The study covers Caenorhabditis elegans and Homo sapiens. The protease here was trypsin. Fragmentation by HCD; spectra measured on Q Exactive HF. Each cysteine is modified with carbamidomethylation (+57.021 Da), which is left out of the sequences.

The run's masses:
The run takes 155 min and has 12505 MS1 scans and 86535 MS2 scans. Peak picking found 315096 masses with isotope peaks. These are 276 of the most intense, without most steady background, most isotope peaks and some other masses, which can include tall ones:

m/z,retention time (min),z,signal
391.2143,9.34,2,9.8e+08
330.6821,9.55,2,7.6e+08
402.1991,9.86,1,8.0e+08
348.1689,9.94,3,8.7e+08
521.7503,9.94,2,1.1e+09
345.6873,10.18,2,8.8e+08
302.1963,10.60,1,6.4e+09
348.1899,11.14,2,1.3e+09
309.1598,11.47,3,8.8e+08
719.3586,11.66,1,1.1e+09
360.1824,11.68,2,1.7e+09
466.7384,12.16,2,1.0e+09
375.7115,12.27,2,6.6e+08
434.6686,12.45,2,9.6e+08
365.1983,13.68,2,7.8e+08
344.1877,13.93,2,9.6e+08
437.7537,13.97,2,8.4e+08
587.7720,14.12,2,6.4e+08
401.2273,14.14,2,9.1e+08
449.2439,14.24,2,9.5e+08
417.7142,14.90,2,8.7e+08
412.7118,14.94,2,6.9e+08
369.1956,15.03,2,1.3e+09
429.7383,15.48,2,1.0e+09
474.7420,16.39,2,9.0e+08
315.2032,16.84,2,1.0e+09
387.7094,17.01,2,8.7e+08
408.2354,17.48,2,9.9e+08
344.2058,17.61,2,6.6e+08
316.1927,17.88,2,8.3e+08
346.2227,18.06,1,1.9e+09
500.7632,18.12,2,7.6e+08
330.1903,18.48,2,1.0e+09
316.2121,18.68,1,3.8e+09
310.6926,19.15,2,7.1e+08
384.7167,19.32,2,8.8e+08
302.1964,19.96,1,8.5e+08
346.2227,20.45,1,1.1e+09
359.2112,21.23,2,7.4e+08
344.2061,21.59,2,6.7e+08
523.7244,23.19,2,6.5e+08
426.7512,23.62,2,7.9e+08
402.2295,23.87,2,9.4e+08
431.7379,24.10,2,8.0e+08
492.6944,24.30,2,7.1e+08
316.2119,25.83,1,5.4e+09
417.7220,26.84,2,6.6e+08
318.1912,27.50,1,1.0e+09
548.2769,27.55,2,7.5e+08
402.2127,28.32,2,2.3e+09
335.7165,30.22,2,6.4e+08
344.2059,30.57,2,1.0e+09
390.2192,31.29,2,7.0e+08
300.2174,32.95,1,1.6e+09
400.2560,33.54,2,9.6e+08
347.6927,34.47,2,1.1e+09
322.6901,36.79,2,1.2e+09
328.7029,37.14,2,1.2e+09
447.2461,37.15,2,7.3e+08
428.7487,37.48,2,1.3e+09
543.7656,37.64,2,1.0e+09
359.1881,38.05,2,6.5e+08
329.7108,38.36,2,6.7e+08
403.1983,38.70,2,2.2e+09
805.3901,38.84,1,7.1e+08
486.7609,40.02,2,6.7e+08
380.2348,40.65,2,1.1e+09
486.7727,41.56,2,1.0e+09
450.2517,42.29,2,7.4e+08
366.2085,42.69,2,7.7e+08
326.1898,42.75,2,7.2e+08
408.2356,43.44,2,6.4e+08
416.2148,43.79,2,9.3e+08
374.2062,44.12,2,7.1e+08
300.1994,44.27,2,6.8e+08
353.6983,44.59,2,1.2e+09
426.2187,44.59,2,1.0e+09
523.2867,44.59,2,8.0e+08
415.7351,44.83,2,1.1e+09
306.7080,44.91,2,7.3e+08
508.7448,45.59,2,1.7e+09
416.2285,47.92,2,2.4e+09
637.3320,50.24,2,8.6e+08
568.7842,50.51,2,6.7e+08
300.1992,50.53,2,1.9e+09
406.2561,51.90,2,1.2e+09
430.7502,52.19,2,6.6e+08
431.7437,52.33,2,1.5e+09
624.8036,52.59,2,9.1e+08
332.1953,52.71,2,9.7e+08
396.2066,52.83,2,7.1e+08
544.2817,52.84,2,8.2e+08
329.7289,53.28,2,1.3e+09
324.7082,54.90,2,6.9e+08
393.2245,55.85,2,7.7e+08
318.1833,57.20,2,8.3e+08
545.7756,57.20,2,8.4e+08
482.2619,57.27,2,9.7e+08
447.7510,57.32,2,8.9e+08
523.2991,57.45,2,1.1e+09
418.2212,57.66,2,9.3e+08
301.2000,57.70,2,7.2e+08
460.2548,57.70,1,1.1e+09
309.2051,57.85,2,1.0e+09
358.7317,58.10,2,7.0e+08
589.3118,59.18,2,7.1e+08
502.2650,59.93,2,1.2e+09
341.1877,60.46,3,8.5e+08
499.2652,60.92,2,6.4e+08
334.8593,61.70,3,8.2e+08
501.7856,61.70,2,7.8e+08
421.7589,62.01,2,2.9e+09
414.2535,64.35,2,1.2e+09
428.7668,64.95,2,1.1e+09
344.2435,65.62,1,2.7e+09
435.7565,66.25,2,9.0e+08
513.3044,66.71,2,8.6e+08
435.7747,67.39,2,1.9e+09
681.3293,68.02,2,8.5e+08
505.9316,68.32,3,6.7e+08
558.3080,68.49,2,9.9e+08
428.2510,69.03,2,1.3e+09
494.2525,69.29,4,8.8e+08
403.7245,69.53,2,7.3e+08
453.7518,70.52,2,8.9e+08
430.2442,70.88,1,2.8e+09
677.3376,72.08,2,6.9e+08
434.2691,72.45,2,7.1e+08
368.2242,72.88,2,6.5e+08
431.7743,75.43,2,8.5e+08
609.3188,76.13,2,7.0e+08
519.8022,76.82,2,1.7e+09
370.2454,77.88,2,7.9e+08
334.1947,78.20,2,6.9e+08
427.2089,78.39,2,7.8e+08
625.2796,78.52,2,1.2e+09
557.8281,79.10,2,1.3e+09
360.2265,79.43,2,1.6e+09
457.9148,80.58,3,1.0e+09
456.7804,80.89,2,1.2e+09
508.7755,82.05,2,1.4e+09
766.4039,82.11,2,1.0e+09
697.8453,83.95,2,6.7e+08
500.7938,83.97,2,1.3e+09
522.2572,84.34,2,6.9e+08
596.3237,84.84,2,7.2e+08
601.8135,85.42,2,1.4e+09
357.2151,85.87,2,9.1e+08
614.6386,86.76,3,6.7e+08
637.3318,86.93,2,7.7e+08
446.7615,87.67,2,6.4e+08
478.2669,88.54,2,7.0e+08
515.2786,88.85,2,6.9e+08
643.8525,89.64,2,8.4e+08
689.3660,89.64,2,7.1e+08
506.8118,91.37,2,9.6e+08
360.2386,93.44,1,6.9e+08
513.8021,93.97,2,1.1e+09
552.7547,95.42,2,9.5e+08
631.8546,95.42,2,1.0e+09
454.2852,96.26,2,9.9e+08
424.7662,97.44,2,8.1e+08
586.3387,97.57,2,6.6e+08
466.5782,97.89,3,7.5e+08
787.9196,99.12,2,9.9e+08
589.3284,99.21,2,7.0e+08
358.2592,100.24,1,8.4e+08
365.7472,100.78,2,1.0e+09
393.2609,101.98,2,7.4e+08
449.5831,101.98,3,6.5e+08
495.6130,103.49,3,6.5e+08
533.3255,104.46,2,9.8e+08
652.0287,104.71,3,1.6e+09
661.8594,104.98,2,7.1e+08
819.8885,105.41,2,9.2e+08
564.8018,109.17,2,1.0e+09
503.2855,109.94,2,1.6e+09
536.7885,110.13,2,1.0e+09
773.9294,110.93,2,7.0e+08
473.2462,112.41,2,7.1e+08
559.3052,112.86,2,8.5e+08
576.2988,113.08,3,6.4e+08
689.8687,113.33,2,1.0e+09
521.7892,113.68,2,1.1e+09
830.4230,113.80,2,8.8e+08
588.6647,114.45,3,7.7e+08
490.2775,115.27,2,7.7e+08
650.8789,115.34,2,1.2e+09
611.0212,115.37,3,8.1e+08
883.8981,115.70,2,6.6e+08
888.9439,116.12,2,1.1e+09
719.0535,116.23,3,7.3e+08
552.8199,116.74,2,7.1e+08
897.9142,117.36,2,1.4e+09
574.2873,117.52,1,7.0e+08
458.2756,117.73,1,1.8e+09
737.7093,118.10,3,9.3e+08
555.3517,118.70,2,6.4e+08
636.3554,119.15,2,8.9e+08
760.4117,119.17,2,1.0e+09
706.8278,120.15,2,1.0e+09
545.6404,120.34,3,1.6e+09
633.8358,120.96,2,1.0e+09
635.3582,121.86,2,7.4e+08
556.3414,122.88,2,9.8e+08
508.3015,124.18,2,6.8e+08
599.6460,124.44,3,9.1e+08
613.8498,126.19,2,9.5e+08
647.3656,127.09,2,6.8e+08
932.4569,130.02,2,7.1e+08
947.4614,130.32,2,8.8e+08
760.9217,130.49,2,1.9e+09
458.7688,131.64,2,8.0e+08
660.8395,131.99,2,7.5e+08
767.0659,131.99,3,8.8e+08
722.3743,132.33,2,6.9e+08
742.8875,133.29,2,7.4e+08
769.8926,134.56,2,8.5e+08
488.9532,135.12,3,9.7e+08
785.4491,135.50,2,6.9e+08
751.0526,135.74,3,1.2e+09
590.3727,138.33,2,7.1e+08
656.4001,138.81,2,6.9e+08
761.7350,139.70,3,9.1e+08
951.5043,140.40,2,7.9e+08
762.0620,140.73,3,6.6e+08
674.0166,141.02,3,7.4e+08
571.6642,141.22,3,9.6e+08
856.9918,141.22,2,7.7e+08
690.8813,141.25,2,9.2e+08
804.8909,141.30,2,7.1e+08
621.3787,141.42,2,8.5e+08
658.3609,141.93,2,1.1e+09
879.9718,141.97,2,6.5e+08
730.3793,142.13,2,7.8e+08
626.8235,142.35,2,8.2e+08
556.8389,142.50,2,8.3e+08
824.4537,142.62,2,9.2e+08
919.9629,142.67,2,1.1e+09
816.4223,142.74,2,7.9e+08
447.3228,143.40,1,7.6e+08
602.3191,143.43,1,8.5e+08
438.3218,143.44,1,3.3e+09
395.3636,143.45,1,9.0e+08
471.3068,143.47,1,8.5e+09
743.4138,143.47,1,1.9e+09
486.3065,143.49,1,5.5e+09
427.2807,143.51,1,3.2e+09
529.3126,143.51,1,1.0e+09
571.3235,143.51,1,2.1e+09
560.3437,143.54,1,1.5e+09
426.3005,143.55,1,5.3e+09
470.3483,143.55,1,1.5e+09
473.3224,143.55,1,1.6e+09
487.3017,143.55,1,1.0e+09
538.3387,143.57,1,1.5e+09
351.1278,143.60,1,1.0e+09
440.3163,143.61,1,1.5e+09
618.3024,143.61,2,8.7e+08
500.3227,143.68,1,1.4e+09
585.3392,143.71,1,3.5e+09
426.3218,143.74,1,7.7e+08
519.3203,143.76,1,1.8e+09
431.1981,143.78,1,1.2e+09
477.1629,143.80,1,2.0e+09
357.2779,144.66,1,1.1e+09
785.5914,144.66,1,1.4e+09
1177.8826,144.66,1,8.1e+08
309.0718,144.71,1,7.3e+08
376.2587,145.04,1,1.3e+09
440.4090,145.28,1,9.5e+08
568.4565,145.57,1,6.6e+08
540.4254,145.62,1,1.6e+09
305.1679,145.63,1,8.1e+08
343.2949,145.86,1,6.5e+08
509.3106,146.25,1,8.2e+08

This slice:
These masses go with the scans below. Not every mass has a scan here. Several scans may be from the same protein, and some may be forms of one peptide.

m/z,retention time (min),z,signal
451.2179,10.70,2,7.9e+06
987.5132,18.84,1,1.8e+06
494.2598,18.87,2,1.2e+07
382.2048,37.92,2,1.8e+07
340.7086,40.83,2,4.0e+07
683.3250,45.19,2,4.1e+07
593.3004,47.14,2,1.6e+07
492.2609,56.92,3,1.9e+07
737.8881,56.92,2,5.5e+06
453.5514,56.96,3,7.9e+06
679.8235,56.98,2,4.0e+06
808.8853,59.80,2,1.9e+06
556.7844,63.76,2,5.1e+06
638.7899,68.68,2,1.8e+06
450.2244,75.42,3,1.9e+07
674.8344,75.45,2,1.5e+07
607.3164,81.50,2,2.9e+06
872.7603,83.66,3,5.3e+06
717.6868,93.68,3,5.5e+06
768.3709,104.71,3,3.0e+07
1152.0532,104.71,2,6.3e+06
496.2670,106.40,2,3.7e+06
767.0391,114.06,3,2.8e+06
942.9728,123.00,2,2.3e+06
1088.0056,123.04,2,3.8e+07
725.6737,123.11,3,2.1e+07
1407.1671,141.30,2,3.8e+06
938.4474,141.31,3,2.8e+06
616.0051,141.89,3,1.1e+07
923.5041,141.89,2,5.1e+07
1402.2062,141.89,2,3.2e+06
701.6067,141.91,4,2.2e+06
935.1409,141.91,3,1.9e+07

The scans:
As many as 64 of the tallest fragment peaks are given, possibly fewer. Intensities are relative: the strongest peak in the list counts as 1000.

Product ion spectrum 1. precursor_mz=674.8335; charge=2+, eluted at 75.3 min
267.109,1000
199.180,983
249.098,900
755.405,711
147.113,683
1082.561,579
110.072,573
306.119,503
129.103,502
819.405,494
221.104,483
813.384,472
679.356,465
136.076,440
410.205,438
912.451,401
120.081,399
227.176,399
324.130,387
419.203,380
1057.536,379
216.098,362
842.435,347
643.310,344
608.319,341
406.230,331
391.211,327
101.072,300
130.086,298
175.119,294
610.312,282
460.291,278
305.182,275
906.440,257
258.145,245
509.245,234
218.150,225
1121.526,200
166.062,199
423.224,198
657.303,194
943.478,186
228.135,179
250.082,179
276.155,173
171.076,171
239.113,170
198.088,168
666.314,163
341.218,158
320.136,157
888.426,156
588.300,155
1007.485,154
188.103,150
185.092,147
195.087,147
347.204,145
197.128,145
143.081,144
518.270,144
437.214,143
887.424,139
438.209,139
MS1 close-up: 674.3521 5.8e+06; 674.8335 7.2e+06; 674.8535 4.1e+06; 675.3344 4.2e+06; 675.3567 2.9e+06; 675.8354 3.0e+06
Interpretation: EHGLVFMETSAK
Confidence: secure, 99%
Fragment ions: 110.072 imm H, 120.081 imm F, 129.103 y1-H2O, 130.086 y1-NH3, 147.113 y1, 195.087 int HG, 218.150 y2, 239.113 a2, 249.098 b2-H2O, 267.109 b2, 305.182 y3, 306.119 b3-H2O, 324.130 b3, 406.230 y4, 419.203 b4-H2O, 437.214 b4, 518.270 b5-H2O, 610.312 y11++, 666.314 y6, 813.384 y7, 912.451 y8, 1082.561 y10

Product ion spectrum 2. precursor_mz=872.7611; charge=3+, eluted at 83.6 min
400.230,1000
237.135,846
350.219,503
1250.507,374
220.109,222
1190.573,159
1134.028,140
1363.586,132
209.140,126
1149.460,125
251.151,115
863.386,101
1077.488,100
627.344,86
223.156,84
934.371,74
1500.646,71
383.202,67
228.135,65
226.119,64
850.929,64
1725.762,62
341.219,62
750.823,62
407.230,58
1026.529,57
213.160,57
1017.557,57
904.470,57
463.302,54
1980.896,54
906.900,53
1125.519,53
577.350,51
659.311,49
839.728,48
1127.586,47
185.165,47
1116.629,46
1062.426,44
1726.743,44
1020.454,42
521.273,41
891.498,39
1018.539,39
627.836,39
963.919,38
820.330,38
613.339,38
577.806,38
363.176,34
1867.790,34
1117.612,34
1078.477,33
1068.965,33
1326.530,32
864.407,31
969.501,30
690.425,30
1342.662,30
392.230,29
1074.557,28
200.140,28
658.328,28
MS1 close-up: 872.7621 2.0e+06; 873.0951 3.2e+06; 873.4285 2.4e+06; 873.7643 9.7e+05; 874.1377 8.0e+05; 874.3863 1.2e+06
Interpretation: VHLLNLNSPQHITSQN[Deamidated]CSGDPQR
Confidence: probable, 90%
Fragment ions: 200.140 int LN-CO, 209.140 a2, 223.156 int HL-CO, 226.119 int PQ, 228.135 int LN, 237.135 b2, 251.151 int HL, 341.219 int LLN, 350.219 b3, 363.176 int PQH, 383.202 y3-NH3, 400.230 y3, 463.302 b4, 577.350 b5, 627.344 b11++, 659.311 y6, 690.425 b6, 750.823 y13++, 863.386 y15++, 891.498 b8, 906.900 y16++, 934.371 y8, 963.919 y17++, 1020.454 y18++, 1062.426 y9, 1068.965 y19-NH3++, 1077.488 y19++, 1116.629 b10, 1125.519 y20-NH3++, 1134.028 y20++, 1149.460 y10, 1190.573 y21++, 1250.507 y11, 1363.586 y12, 1500.646 y13, 1725.762 y15

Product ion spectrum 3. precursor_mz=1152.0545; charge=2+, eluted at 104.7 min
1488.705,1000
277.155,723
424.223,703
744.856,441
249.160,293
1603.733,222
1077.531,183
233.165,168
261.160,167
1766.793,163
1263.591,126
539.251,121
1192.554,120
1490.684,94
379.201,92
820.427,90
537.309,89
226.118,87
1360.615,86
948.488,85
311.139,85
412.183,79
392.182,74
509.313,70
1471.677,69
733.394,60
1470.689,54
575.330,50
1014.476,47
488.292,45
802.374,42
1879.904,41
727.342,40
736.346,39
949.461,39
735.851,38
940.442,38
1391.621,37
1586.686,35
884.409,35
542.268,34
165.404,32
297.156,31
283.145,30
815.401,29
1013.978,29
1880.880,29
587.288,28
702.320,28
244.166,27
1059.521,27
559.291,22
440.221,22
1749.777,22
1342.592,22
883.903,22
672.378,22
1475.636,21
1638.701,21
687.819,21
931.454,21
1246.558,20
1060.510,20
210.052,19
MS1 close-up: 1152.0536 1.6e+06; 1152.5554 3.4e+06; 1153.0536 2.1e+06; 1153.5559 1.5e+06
Interpretation: LYFLYDPQADEQSGTSGQRK
Confidence: secure, 99%
Fragment ions: 226.118 int PQ, 233.165 int FL-CO, 249.160 a2, 261.160 int FL, 277.155 b2, 283.145 int YF-CO, 297.156 int PQA, 311.139 int YF, 392.182 int LYD, 412.183 int DPQA, 424.223 b3, 488.292 y4, 509.313 a4, 537.309 b4, 539.251 int FLYD, 575.330 y5, 587.288 int YFLY, 687.819 y13-NH3++, 733.394 y7, 735.851 y14-H2O++, 736.346 y14-NH3++, 744.856 y14++, 802.374 y15++, 815.401 b6, 820.427 y8, 883.903 y16++, 884.409 y16++ 13C, 931.454 y9-NH3, 940.442 y17++, 948.488 y9, 1013.978 y18++, 1014.476 y18++ 13C, 1059.521 y10-H2O, 1060.510 y10-NH3, 1077.531 y10, 1192.554 y11, 1246.558 y12-NH3, 1263.591 y12, 1470.689 y14-H2O, 1471.677 y14-NH3, 1488.705 y14, 1603.733 y15, 1749.777 y16-NH3, 1766.793 y16

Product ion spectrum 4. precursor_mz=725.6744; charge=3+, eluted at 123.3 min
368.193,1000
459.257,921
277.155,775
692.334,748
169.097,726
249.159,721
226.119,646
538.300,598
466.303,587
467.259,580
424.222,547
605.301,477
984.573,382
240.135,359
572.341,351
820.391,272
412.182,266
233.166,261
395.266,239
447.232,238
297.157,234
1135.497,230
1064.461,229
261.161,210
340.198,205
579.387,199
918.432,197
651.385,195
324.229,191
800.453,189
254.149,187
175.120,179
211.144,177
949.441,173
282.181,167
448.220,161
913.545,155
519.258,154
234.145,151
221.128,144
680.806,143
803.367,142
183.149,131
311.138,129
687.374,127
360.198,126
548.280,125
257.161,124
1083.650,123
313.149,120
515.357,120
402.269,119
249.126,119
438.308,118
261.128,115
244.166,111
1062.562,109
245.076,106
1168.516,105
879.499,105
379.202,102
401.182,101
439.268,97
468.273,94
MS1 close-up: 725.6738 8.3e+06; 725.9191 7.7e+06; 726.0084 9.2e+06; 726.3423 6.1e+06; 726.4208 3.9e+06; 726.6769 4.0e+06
Compared with scan 3, this peptide measures about 128.09 Da lighter. The peaks in common include scan 3's b2 and b3. Shifted by that mass: scan 3's y4 to 360.198 (y3 here), y5 to 447.232 (y4 here), y7 to 605.301 (y6 here), y8 to 692.334 (y7 here), y9 to 820.391 (y8 here).
Interpretation: LYFLYDPQADEQSGTSGQR
Confidence: secure, 99%
Fragment ions: 175.120 y1, 249.159 a2, 277.155 b2, 297.157 int PQA, 360.198 y3, 412.182 int DPQA, 424.222 b3, 447.232 y4, 548.280 y5, 605.301 y6, 680.806 y13++, 692.334 y7, 803.367 y8-NH3, 820.391 y8, 949.441 y9, 1064.461 y10, 1135.497 y11

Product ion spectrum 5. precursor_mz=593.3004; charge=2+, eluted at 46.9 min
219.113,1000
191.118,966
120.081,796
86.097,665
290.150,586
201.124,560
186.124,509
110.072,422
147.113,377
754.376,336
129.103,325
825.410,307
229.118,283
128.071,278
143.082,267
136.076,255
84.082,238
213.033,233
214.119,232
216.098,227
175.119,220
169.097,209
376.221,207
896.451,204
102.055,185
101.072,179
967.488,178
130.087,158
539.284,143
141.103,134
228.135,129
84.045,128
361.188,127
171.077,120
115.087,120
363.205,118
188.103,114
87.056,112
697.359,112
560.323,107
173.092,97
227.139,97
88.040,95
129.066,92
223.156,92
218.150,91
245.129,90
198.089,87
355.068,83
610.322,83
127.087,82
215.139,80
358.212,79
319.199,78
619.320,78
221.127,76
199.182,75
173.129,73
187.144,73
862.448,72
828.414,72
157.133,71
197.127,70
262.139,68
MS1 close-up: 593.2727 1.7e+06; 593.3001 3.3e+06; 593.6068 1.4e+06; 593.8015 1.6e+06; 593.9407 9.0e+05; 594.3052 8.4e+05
Interpretation: AFAAAGSAYGTAK
Confidence: secure, 99%
Fragment ions: 84.082 imm K-NH3, 101.072 int AG-CO, 115.087 int AA-CO, 120.081 imm F, 129.066 int AG, 129.103 y1-H2O, 130.087 y1-NH3, 136.076 imm Y, 143.082 int AA, 147.113 y1, 173.092 int TA, 191.118 a2, 198.089 int AGS-H2O, 201.124 y2-NH3, 214.119 int AAA, 216.098 int AGS, 218.150 y2, 219.113 b2, 290.150 b3, 319.199 y3, 358.212 y4-H2O, 361.188 b4, 376.221 y4, 539.284 y5, 610.322 y6, 697.359 y7, 754.376 y8, 825.410 y9, 896.451 y10, 967.488 y11

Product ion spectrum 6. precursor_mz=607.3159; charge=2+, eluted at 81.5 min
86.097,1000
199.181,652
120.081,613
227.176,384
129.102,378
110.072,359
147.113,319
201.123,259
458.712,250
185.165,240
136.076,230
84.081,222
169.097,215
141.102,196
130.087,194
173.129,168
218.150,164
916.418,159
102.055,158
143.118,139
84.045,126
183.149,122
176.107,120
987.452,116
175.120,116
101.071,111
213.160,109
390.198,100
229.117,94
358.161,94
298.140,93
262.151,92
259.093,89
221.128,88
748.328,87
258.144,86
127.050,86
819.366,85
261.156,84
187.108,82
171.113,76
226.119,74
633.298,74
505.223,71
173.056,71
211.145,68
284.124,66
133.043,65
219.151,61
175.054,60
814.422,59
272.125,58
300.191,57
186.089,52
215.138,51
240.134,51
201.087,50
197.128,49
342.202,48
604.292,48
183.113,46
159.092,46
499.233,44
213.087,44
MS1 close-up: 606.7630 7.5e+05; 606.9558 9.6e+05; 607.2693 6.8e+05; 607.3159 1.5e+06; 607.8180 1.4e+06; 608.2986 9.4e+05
Interpretation: LIAPADGWENK
Confidence: secure, 99%
Fragment ions: 84.045 imm E-H2O, 84.081 imm K-NH3, 86.097 imm L/I, 102.055 imm E, 129.102 y1-H2O, 130.087 y1-NH3, 147.113 y1, 159.092 imm W, 199.181 a2, 227.176 b2, 240.134 int APA, 261.156 y2, 284.124 int PAD, 390.198 y3, 458.712 y8++, 633.298 y5, 748.328 y6, 819.366 y7, 916.418 y8, 987.452 y9

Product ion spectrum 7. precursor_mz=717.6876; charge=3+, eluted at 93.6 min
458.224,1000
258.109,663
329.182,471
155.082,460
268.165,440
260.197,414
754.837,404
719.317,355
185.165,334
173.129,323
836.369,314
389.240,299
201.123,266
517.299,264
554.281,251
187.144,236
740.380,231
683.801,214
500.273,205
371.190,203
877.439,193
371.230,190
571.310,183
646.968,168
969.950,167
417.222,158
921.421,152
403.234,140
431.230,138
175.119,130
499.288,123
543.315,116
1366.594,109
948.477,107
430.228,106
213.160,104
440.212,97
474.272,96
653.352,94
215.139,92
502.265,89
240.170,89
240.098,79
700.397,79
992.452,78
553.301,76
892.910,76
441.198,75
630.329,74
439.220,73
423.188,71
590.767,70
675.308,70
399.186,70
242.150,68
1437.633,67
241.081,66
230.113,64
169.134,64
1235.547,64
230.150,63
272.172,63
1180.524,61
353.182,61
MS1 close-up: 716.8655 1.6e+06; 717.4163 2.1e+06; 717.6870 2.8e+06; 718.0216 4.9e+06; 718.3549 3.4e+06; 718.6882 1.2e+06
Interpretation: no reliable match

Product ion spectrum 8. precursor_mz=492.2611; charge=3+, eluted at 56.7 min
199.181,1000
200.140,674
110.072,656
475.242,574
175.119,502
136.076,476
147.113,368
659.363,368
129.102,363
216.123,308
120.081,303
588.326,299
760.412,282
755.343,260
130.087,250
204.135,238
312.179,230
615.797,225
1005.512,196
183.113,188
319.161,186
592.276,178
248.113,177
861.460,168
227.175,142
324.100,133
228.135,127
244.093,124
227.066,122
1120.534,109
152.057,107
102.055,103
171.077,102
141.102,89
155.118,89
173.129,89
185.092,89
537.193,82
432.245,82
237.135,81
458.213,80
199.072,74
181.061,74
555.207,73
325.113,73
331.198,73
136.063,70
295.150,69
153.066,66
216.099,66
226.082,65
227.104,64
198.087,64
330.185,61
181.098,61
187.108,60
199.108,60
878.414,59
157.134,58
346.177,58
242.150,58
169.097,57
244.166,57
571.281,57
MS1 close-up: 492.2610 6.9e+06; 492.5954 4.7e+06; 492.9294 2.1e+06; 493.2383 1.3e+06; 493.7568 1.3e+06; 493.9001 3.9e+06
Interpretation: LIQDGSTTAIYHR
Confidence: secure, 99%
Fragment ions: 110.072 imm H, 136.076 imm Y, 175.119 y1, 199.181 a2, 216.099 int QD-CO, 227.175 b2, 242.150 int IQ, 244.093 int QD, 295.150 y2-NH3, 312.179 y2, 330.185 y5++, 458.213 y3-NH3, 475.242 y3, 588.326 y4, 615.797 y11-H2O++, 659.363 y5, 760.412 y6, 861.460 y7, 1005.512 y9, 1120.534 y10
Apparently also in the isolation window: NLYCIDGK [z=2] - 147.113 y1, 204.135 y2, 228.135 b2, 319.161 y3, 432.245 y4, 592.276 y5, 755.343 y6

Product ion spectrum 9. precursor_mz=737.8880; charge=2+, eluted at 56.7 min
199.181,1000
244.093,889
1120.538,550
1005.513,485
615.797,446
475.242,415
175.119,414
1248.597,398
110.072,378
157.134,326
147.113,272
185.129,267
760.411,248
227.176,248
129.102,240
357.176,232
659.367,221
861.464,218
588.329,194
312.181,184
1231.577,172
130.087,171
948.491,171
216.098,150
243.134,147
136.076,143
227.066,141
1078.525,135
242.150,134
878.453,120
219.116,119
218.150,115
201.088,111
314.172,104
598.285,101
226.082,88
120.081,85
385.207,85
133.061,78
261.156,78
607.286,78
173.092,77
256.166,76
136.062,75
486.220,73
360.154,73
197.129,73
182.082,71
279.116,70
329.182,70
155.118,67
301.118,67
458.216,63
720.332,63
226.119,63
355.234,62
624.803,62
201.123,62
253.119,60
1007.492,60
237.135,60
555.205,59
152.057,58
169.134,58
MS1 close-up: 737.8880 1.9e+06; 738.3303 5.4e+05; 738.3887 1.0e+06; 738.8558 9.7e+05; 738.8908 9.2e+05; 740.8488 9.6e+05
Same neutral mass as scan 8, at another charge and at about the same time. The peaks in common include that scan's y2, y3, y4, y5, y6, y7, y9 and y10.
Interpretation: LIQDGSTTAIYHR
Confidence: secure, 99%
Fragment ions: 110.072 imm H, 136.076 imm Y, 157.134 int AI-CO, 173.092 int TA, 175.119 y1, 185.129 int AI, 199.181 a2, 216.098 int QD-CO, 227.176 b2, 242.150 int IQ, 244.093 int QD, 301.118 int QDG, 312.181 y2, 355.234 b3, 357.176 int IQD, 458.216 y3-NH3, 475.242 y3, 588.329 y4, 615.797 y11-H2O++, 624.803 y11++, 659.367 y5, 760.411 y6, 861.464 y7, 948.491 y8, 1005.513 y9, 1120.538 y10, 1231.577 y11-NH3, 1248.597 y11

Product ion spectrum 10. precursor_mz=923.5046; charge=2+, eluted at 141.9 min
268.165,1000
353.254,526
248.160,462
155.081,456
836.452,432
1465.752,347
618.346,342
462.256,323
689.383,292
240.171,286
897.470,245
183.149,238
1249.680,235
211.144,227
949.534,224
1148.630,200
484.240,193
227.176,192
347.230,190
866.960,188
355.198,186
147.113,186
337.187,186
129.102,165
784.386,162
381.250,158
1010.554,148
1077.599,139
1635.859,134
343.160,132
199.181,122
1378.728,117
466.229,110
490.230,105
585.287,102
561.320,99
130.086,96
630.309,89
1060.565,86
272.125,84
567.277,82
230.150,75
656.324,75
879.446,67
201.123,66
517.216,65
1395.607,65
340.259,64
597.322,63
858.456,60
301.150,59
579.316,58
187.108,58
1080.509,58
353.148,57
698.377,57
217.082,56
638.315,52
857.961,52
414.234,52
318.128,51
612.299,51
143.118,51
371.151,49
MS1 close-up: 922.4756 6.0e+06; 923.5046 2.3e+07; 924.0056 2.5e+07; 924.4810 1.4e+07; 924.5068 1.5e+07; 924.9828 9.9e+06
Interpretation: LPGISETAQIFAGVDVTK
Confidence: secure, 99%
Fragment ions: 129.102 y1-H2O, 130.086 y1-NH3, 147.113 y1, 155.081 int PG, 183.149 a2, 201.123 int IS, 211.144 b2, 217.082 int SE, 230.150 y2-H2O, 240.171 a3, 248.160 y2, 268.165 b3, 272.125 int GVD, 301.150 int TAQ, 318.128 int SET, 343.160 int AGVD, 347.230 y3, 353.254 a4, 355.198 int PGIS, 381.250 b4, 414.234 int TAQI, 462.256 y4, 484.240 int PGISE, 561.320 y5, 579.316 b6-H2O, 585.287 int PGISET, 597.322 b6, 618.346 y6, 689.383 y7, 698.377 b7, 836.452 y8, 857.961 y17-H2O++, 858.456 y17-NH3++, 866.960 y17++, 897.470 b9, 949.534 y9, 1010.554 b10, 1060.565 y10-NH3, 1077.599 y10, 1148.630 y11, 1249.680 y12, 1378.728 y13, 1465.752 y14, 1635.859 y16

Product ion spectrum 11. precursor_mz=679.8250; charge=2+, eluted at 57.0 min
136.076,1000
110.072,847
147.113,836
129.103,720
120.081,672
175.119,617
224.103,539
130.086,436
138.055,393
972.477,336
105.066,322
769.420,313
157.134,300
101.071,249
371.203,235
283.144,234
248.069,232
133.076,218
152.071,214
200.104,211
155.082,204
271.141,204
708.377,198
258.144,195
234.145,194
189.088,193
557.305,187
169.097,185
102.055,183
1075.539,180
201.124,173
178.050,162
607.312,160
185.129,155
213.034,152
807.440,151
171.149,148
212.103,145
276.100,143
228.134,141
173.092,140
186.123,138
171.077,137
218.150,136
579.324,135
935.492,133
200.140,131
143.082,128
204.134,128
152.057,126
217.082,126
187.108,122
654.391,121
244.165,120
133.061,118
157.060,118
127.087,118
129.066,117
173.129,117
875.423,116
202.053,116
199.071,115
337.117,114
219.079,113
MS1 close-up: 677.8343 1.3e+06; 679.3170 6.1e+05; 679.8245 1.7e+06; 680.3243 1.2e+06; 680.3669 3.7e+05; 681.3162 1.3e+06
Interpretation: SCDNLN[Deamidated]GLLHSK
Confidence: secure, 99%
Fragment ions: 110.072 imm H, 129.103 y1-H2O, 130.086 y1-NH3, 147.113 y1, 234.145 y2, 248.069 b2, 371.203 y3, 654.391 y6, 769.420 y7

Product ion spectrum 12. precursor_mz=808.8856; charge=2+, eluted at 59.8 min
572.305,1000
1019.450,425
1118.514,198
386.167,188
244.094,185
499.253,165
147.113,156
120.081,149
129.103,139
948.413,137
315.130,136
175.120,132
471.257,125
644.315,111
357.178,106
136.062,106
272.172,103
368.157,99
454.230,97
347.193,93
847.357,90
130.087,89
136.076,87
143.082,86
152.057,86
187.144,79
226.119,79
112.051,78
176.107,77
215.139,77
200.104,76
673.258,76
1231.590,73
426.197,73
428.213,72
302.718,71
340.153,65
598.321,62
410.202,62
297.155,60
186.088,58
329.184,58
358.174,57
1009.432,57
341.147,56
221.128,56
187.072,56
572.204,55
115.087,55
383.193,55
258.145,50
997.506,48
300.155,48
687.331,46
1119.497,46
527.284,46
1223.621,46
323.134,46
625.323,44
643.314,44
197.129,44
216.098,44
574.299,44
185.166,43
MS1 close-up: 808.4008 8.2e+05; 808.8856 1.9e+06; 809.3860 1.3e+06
Interpretation: AAGGELVATCDPGAAEK
Confidence: secure, 99%
Fragment ions: 115.087 a2, 129.103 y1-H2O, 130.087 y1-NH3, 143.082 b2, 147.113 y1, 186.088 int AGG, 187.072 int GE, 200.104 b3, 226.119 int PGA, 244.094 int GGE, 258.145 y2-H2O, 297.155 int PGAA, 300.155 int GEL, 315.130 int AGGE, 329.184 y3-H2O, 341.147 int DPGA, 347.193 y3, 357.178 int GGEL, 358.174 a5, 368.157 b5-H2O, 386.167 b5, 426.197 int PGAAE, 471.257 a6, 499.253 b6, 572.305 y6, 598.321 b7, 687.331 y7, 847.357 y8, 948.413 y9, 1019.450 y10, 1118.514 y11, 1231.590 y12

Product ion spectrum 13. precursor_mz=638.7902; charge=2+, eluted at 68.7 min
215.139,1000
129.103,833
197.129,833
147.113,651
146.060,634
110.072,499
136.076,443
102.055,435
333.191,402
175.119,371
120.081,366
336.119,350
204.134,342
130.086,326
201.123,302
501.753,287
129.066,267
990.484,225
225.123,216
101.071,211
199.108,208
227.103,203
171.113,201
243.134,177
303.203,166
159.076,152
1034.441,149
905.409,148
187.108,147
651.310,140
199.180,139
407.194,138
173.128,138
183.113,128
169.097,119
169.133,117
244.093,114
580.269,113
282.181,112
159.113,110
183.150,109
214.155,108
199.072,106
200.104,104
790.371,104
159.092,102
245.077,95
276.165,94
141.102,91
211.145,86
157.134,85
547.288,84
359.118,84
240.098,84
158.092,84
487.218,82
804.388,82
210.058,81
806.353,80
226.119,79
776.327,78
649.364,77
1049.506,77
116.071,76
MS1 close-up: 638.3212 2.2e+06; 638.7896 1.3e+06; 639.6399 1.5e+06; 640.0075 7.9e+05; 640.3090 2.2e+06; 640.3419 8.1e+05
Interpretation: EIEDNEDVWK
Confidence: secure, 99%
Fragment ions: 102.055 a1, 129.103 y1-H2O, 130.086 y1-NH3, 147.113 y1, 159.092 imm W, 215.139 a2, 225.123 b2-H2O, 243.134 b2, 333.191 y2, 359.118 int EDN, 547.288 y4, 790.371 y6, 905.409 y7, 1034.441 y8

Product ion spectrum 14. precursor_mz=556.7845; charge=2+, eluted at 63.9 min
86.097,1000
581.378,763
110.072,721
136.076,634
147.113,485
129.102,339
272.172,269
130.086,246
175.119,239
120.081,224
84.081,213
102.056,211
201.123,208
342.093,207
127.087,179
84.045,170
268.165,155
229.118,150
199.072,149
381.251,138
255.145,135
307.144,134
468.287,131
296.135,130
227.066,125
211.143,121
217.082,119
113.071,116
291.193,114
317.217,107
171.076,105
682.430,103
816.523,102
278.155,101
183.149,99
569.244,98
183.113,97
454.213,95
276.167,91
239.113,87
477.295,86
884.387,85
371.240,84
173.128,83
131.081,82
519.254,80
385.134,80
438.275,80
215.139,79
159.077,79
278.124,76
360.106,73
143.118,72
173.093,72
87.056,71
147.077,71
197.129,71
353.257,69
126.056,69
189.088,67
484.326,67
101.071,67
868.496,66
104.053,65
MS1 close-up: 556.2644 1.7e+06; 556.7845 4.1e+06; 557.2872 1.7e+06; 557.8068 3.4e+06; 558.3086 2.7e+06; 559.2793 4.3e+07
Interpretation: EDDATPLVPR
Confidence: secure, 99%
Fragment ions: 84.045 imm E-H2O, 86.097 imm L/I, 102.056 a1, 175.119 y1, 217.082 a2, 227.066 b2-H2O, 255.145 y2-NH3, 272.172 y2, 291.193 y5++, 342.093 b3-H2O, 360.106 b3, 371.240 y3, 484.326 y4, 581.378 y5, 682.430 y6, 868.496 y8

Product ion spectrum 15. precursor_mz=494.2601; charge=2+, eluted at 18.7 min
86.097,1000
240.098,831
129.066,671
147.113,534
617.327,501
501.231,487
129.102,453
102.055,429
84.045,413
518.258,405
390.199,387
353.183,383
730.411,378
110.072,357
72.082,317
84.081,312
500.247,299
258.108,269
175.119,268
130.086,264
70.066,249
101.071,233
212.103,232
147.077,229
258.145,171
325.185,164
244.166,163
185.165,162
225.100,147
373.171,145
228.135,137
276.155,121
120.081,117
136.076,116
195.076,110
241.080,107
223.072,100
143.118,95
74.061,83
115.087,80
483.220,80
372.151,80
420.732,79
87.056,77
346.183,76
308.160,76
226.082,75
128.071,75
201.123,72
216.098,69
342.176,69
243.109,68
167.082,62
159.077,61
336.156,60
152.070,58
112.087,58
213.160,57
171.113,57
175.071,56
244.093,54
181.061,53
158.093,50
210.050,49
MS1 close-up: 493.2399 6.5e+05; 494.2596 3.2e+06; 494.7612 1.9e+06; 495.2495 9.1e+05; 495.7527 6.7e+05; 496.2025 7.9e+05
Interpretation: EQLVQNEK
Confidence: secure, 99%
Fragment ions: 72.082 imm V, 84.045 imm E-H2O, 84.081 imm K-NH3, 86.097 imm L/I, 87.056 imm N, 101.071 imm Q, 102.055 a1, 129.102 y1-H2O, 130.086 y1-NH3, 147.113 y1, 185.165 int LV-CO, 213.160 int LV, 216.098 int NE-CO, 226.082 int NE-H2O, 228.135 int VQ, 240.098 b2-H2O, 241.080 b2-NH3, 243.109 int QN, 244.093 int NE, 258.108 b2, 258.145 y2-H2O, 276.155 y2, 342.176 int VQN, 353.183 b3-H2O, 372.151 int QNE, 373.171 y3-NH3, 390.199 y3, 420.732 y7-H2O++, 500.247 y4-H2O, 501.231 y4-NH3, 518.258 y4, 617.327 y5, 730.411 y6

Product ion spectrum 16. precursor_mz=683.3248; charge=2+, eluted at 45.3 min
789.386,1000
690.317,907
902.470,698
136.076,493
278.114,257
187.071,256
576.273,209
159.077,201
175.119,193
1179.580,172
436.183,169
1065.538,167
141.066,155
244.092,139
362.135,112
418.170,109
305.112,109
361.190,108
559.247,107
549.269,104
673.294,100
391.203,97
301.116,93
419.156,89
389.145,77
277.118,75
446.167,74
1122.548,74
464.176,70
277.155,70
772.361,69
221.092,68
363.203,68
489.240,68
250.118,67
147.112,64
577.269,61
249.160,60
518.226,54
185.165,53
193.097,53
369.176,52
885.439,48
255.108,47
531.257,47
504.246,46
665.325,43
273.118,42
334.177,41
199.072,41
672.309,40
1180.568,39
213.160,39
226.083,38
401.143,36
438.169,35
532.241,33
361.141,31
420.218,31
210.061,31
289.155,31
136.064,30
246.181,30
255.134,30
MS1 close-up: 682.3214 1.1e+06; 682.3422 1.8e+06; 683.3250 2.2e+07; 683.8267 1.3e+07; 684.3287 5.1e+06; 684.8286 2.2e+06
Interpretation: GEGGYLVNSQGER
Confidence: secure, 99%
Fragment ions: 136.076 imm Y, 159.077 a2, 175.119 y1, 185.165 int LV-CO, 187.071 b2, 193.097 int GY-CO, 213.160 int LV, 221.092 int GY, 226.083 b3-H2O, 244.092 b3, 249.160 int YL-CO, 273.118 a4, 277.155 int YL, 278.114 int GGY, 301.116 b4, 334.177 int GYL, 436.183 a5, 446.167 b5-H2O, 464.176 b5, 489.240 y4, 549.269 a6, 559.247 b6-H2O, 576.273 y5, 577.269 b6, 672.309 y6-H2O, 673.294 y6-NH3, 690.317 y6, 772.361 b8-H2O, 789.386 y7, 885.439 y8-NH3, 902.470 y8, 1065.538 y9, 1122.548 y10, 1179.580 y11

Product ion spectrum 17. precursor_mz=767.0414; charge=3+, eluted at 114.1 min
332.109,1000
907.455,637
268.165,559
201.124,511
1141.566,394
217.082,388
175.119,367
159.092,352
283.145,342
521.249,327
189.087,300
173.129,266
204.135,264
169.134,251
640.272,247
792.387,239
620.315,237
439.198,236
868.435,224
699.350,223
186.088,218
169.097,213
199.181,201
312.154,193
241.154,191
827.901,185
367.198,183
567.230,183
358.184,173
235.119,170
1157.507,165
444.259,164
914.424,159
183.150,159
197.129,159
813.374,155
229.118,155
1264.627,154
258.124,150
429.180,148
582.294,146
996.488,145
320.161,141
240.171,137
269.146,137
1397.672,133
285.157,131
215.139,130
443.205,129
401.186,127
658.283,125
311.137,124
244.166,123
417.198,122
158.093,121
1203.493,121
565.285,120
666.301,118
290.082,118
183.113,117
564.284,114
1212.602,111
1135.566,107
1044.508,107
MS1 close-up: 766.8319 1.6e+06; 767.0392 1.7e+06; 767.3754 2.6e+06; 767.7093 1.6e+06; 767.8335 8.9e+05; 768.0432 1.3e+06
Interpretation: SEDITVAWGQAPHPLDSQYGK
Confidence: secure, 99%
Fragment ions: 159.092 imm W, 189.087 a2, 204.135 y2, 217.082 b2, 332.109 b3, 367.198 y3, 443.205 int AWGQ, 564.284 y5-H2O, 582.294 y5, 699.350 y13++, 792.387 y14++, 827.901 y15++, 868.435 y16-H2O++, 907.455 y8, 1044.508 y9, 1141.566 y10, 1212.602 y11, 1397.672 y13

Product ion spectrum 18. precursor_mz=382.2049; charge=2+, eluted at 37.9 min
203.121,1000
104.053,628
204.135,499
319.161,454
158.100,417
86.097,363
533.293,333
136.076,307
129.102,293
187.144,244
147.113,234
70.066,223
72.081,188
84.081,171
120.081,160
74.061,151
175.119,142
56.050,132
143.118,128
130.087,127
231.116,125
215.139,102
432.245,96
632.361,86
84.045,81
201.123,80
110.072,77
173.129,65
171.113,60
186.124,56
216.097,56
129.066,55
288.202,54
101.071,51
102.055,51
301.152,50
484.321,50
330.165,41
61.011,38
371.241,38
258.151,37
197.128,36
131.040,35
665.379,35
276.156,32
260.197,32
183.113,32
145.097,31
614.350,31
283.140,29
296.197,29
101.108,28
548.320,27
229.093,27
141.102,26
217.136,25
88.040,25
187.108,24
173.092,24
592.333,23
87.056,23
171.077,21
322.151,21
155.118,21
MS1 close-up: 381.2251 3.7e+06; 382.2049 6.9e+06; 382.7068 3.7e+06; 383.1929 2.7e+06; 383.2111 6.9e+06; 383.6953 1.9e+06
Interpretation: MVTIDGK
Confidence: secure, 99%
Fragment ions: 72.081 imm V, 74.061 imm T, 84.081 imm K-NH3, 86.097 imm L/I, 88.040 imm D, 101.108 imm K, 104.053 imm M, 129.102 y1-H2O, 130.087 y1-NH3, 147.113 y1, 173.129 int VT-CO, 183.113 int VT-H2O, 186.124 y2-H2O, 187.108 y2-NH3, 187.144 int TI-CO, 197.128 int TI-H2O, 201.123 int VT, 203.121 a2, 204.135 y2, 215.139 int TI, 231.116 b2, 301.152 y3-H2O, 319.161 y3, 330.165 int TID, 432.245 y4, 533.293 y5, 614.350 y6-H2O, 632.361 y6

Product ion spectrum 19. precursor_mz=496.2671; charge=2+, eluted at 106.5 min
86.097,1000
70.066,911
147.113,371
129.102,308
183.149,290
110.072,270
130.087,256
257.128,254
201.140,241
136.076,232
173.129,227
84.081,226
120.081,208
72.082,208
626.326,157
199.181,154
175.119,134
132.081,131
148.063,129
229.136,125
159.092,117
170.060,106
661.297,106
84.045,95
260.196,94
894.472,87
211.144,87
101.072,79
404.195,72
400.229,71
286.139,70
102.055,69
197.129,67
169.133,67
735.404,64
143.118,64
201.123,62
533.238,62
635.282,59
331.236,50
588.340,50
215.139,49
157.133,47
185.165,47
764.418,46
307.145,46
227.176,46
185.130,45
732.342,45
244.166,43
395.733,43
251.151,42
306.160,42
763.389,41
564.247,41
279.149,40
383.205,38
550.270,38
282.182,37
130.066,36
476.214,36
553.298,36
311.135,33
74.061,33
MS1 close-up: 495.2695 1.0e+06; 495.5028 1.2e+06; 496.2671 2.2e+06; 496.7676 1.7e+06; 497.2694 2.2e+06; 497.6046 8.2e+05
Interpretation: none found

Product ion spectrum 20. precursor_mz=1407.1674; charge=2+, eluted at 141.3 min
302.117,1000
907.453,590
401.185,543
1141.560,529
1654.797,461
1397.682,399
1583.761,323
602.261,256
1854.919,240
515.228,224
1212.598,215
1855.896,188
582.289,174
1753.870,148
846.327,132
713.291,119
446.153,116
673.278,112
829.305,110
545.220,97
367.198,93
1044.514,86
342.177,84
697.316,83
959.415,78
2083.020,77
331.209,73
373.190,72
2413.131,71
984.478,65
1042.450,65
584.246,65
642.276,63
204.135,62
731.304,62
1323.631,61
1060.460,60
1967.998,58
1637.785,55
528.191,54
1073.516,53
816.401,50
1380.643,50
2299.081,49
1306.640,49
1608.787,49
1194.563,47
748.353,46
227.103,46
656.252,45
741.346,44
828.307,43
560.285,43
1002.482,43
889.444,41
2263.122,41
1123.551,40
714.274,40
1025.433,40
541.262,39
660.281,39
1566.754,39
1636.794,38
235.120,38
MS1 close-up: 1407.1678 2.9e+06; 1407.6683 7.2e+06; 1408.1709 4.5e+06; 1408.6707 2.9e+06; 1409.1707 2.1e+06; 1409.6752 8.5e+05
Compared with scan 17, this peptide measures about 514.22 Da heavier. Recurring here: scan 17's y2, y3, y5, y8, y9, y10, y11 and y13. Moved by the same mass: that scan's b2 to 731.304 (b6 here), b3 to 846.327 (b7 here).
Interpretation: [Acetyl]-MQVNSEDITVAWGQAPHPLDSQYGK
Confidence: secure, 99%
Fragment ions: 204.135 y2, 235.120 int PH, 302.117 b2, 342.177 int QVN, 367.198 y3, 373.190 a3, 401.185 b3, 446.153 int NSED, 515.228 b4, 541.262 int PLDSQ, 560.285 int PHPLD, 582.289 y5, 584.246 b5-H2O, 602.261 b5, 697.316 y6, 713.291 b6-H2O, 714.274 b6-NH3, 731.304 b6, 829.305 b7-NH3, 846.327 b7, 889.444 y8-H2O, 907.453 y8, 959.415 b8, 1042.450 b9-H2O, 1044.514 y9, 1060.460 b9, 1123.551 y10-H2O, 1141.560 y10, 1212.598 y11, 1323.631 y12-NH3, 1380.643 y13-NH3, 1397.682 y13, 1583.761 y14, 1636.794 y15-H2O, 1637.785 y15-NH3, 1654.797 y15, 1753.870 y16, 1854.919 y17, 1967.998 y18, 2083.020 y19, 2299.081 y21, 2413.131 y22

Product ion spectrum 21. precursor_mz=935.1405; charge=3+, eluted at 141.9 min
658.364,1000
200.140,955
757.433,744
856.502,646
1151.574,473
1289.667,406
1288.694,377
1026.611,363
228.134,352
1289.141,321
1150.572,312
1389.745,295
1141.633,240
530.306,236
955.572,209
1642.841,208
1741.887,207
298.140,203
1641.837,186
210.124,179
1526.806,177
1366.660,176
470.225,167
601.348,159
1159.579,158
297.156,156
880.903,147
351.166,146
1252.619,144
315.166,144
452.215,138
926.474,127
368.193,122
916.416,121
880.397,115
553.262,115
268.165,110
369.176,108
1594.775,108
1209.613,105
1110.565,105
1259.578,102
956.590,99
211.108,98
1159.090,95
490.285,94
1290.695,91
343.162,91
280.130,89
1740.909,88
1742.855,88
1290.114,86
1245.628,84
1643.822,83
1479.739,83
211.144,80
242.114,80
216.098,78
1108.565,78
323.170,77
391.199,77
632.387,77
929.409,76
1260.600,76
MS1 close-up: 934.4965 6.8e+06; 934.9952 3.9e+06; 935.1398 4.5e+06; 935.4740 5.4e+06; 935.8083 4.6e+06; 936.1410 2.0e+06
Interpretation: QVSATTNFDVVDHTFDAVVVGAGGAGLR
Confidence: secure, 99%
Fragment ions: 200.140 a2, 210.124 b2-H2O, 211.108 b2-NH3, 216.098 int TN, 228.134 b2, 297.156 b3-H2O, 298.140 b3-NH3, 315.166 b3, 368.193 b4-H2O, 369.176 b4-NH3, 470.225 b5-NH3, 530.306 y6, 601.348 y7, 658.364 y8, 757.433 y9, 856.502 y10, 880.397 b16-H2O++, 880.903 b16-NH3++, 916.416 b17-NH3++, 955.572 y11, 1026.611 y12, 1108.565 y22++, 1141.633 y13, 1150.572 y23-NH3++, 1159.090 y23++, 1209.613 y24++, 1259.578 b12-H2O, 1288.694 y14, 1389.745 y15, 1526.806 y16, 1641.837 y17, 1642.841 y17 13C, 1740.909 y18

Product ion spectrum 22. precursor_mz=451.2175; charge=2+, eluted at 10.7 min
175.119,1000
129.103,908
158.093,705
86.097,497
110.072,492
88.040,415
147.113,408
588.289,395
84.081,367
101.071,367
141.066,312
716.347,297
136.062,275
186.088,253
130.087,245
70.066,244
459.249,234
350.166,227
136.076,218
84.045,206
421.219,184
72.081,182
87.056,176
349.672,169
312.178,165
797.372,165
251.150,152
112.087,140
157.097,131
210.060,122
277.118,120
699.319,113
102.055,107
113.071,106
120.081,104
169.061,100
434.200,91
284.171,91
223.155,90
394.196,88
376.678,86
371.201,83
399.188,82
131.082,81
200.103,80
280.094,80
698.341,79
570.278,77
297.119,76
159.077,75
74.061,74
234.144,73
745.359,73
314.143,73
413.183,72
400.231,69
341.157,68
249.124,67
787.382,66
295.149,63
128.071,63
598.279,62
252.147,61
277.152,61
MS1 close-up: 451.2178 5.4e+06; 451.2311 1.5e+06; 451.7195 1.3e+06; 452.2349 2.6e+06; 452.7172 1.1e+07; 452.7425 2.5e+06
Interpretation: NAQEFHR
Confidence: secure, 99%
Fragment ions: 84.045 imm E-H2O, 87.056 a1, 101.071 imm Q, 102.055 imm E, 110.072 imm H, 112.087 imm R-NH3, 120.081 imm F, 158.093 a2, 169.061 b2-NH3, 175.119 y1, 186.088 b2, 295.149 y2-NH3, 297.119 b3-NH3, 312.178 y2, 314.143 b3, 349.672 y5-H2O++, 350.166 y5-NH3++, 394.196 y6++, 459.249 y3, 570.278 y4-H2O, 588.289 y4, 698.341 y5-H2O, 699.319 y5-NH3, 716.347 y5, 787.382 y6

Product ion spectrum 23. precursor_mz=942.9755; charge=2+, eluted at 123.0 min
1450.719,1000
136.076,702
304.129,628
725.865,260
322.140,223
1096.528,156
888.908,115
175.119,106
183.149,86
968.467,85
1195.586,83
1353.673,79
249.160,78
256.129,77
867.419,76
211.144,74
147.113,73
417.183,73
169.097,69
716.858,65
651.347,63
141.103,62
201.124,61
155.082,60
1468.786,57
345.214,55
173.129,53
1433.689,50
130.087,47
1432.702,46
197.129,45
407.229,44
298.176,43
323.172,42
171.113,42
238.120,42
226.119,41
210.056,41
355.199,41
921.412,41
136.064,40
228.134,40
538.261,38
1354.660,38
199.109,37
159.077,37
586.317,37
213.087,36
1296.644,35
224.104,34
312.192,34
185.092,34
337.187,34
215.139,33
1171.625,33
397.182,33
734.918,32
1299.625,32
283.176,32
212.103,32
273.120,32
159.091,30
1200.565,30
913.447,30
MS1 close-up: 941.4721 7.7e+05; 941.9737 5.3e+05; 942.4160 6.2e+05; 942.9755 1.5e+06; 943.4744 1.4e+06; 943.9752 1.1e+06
Interpretation: ASYIPGTVQTSELSFER
Confidence: secure, 99%
Fragment ions: 136.076 imm Y, 155.082 int PG, 159.077 b2, 173.129 int TV-CO, 175.119 y1, 183.149 int IP-CO, 201.124 int TV, 211.144 int IP, 228.134 int VQ, 238.120 int PGT-H2O, 256.129 int PGT, 304.129 b3-H2O, 322.140 b3, 355.199 int PGTV, 538.261 y4, 651.347 y5, 716.858 y13-H2O++, 725.865 y13++, 867.419 y7, 968.467 y8, 1096.528 y9, 1195.586 y10, 1296.644 y11, 1353.673 y12, 1432.702 y13-H2O, 1433.689 y13-NH3, 1450.719 y13

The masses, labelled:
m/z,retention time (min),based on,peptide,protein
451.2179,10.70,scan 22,NAQEFHR,Y71F9B.2
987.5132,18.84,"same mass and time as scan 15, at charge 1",EQLVQNEK,Uncharacterized protein (F5GUH2)
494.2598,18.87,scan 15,EQLVQNEK,Uncharacterized protein (F5GUH2)
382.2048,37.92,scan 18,MVTIDGK,unc-108
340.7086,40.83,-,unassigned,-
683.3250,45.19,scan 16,GEGGYLVNSQGER,sdha-2
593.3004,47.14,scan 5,AFAAAGSAYGTAK,vha-1
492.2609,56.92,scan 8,LIQDGSTTAIYHR,Y71F9B.2
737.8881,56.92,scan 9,LIQDGSTTAIYHR,Y71F9B.2
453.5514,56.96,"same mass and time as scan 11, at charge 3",SCDNLN[Deamidated]GLLHSK,sdha-2
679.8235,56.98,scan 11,SCDNLN[Deamidated]GLLHSK,sdha-2
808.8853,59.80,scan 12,AAGGELVATCDPGAAEK,"rRNA methyltransferase 1, mitochondrial (Q9XWY8)"
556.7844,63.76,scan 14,EDDATPLVPR,Uncharacterized protein (F5GUH2)
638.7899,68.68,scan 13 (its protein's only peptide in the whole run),EIEDNEDVWK,cfp-1 (rests on one peptide)
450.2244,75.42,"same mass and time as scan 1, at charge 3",EHGLVFMETSAK,unc-108
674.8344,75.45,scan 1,EHGLVFMETSAK,unc-108
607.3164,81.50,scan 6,LIAPADGWENK,tdp-1
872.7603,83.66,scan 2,VHLLNLNSPQHITSQN[Deamidated]CSGDPQR,Protein Skeletor (Q93535)
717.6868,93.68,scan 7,unassigned,-
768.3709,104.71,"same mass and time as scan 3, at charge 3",LYFLYDPQADEQSGTSGQRK,Protein Skeletor (Q93535)
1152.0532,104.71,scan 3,LYFLYDPQADEQSGTSGQRK,Protein Skeletor (Q93535)
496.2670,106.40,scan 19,unassigned,-
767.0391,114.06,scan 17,SEDITVAWGQAPHPLDSQYGK,Protein Skeletor (Q93535)
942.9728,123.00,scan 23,ASYIPGTVQTSELSFER,Telomere_reg-2 domain-containing protein (O01756)
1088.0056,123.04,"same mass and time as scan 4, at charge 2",LYFLYDPQADEQSGTSGQR,Protein Skeletor (Q93535)
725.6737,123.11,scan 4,LYFLYDPQADEQSGTSGQR,Protein Skeletor (Q93535)
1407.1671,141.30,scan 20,[Acetyl]-MQVNSEDITVAWGQAPHPLDSQYGK,Protein Skeletor (Q93535)
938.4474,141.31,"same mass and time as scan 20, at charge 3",[Acetyl]-MQVNSEDITVAWGQAPHPLDSQYGK,Protein Skeletor (Q93535)
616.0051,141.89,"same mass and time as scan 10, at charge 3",LPGISETAQIFAGVDVTK,sdha-2
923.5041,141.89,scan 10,LPGISETAQIFAGVDVTK,sdha-2
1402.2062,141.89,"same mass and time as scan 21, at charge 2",QVSATTNFDVVDHTFDAVVVGAGGAGLR,sdha-2
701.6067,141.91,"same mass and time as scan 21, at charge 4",QVSATTNFDVVDHTFDAVVVGAGGAGLR,sdha-2
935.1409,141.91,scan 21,QVSATTNFDVVDHTFDAVVVGAGGAGLR,sdha-2

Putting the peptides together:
- Scans 1 and 18: 2 peptides of Ras-related protein Rab-2 (unc-108, A0A2C9C2Y0). These scans cover residues 56-62 and 149-160 of its 223 residues.
- Scans 2, 3, 4, 17 and 20: 5 peptides of Protein Skeletor (CELE_F20D1.3, Q93535). These scans cover residues 1-25, 43-62 and 225-247 of its 463 residues.
- Scans 8, 9 and 22: 2 peptides of Phosphatidate cytidylyltransferase, mitochondrial (Y71F9B.2, Q9N4G7). These scans cover residues 47-53 and 223-235 of its 321 residues.
- Scans 10, 11, 16 and 21: 4 peptides of Succinate dehydrogenase [ubiquinone] flavoprotein subunit, mitochondrial (sdha-2, O44954). These scans cover residues 22-49, 287-299, 354-371 and 467-478 of its 640 residues.
- Scans 14 and 15: 2 peptides of Uncharacterized protein (CELE_W05B5.1, F5GUH2). These scans cover residues 35-44 and 173-180 of its 226 residues.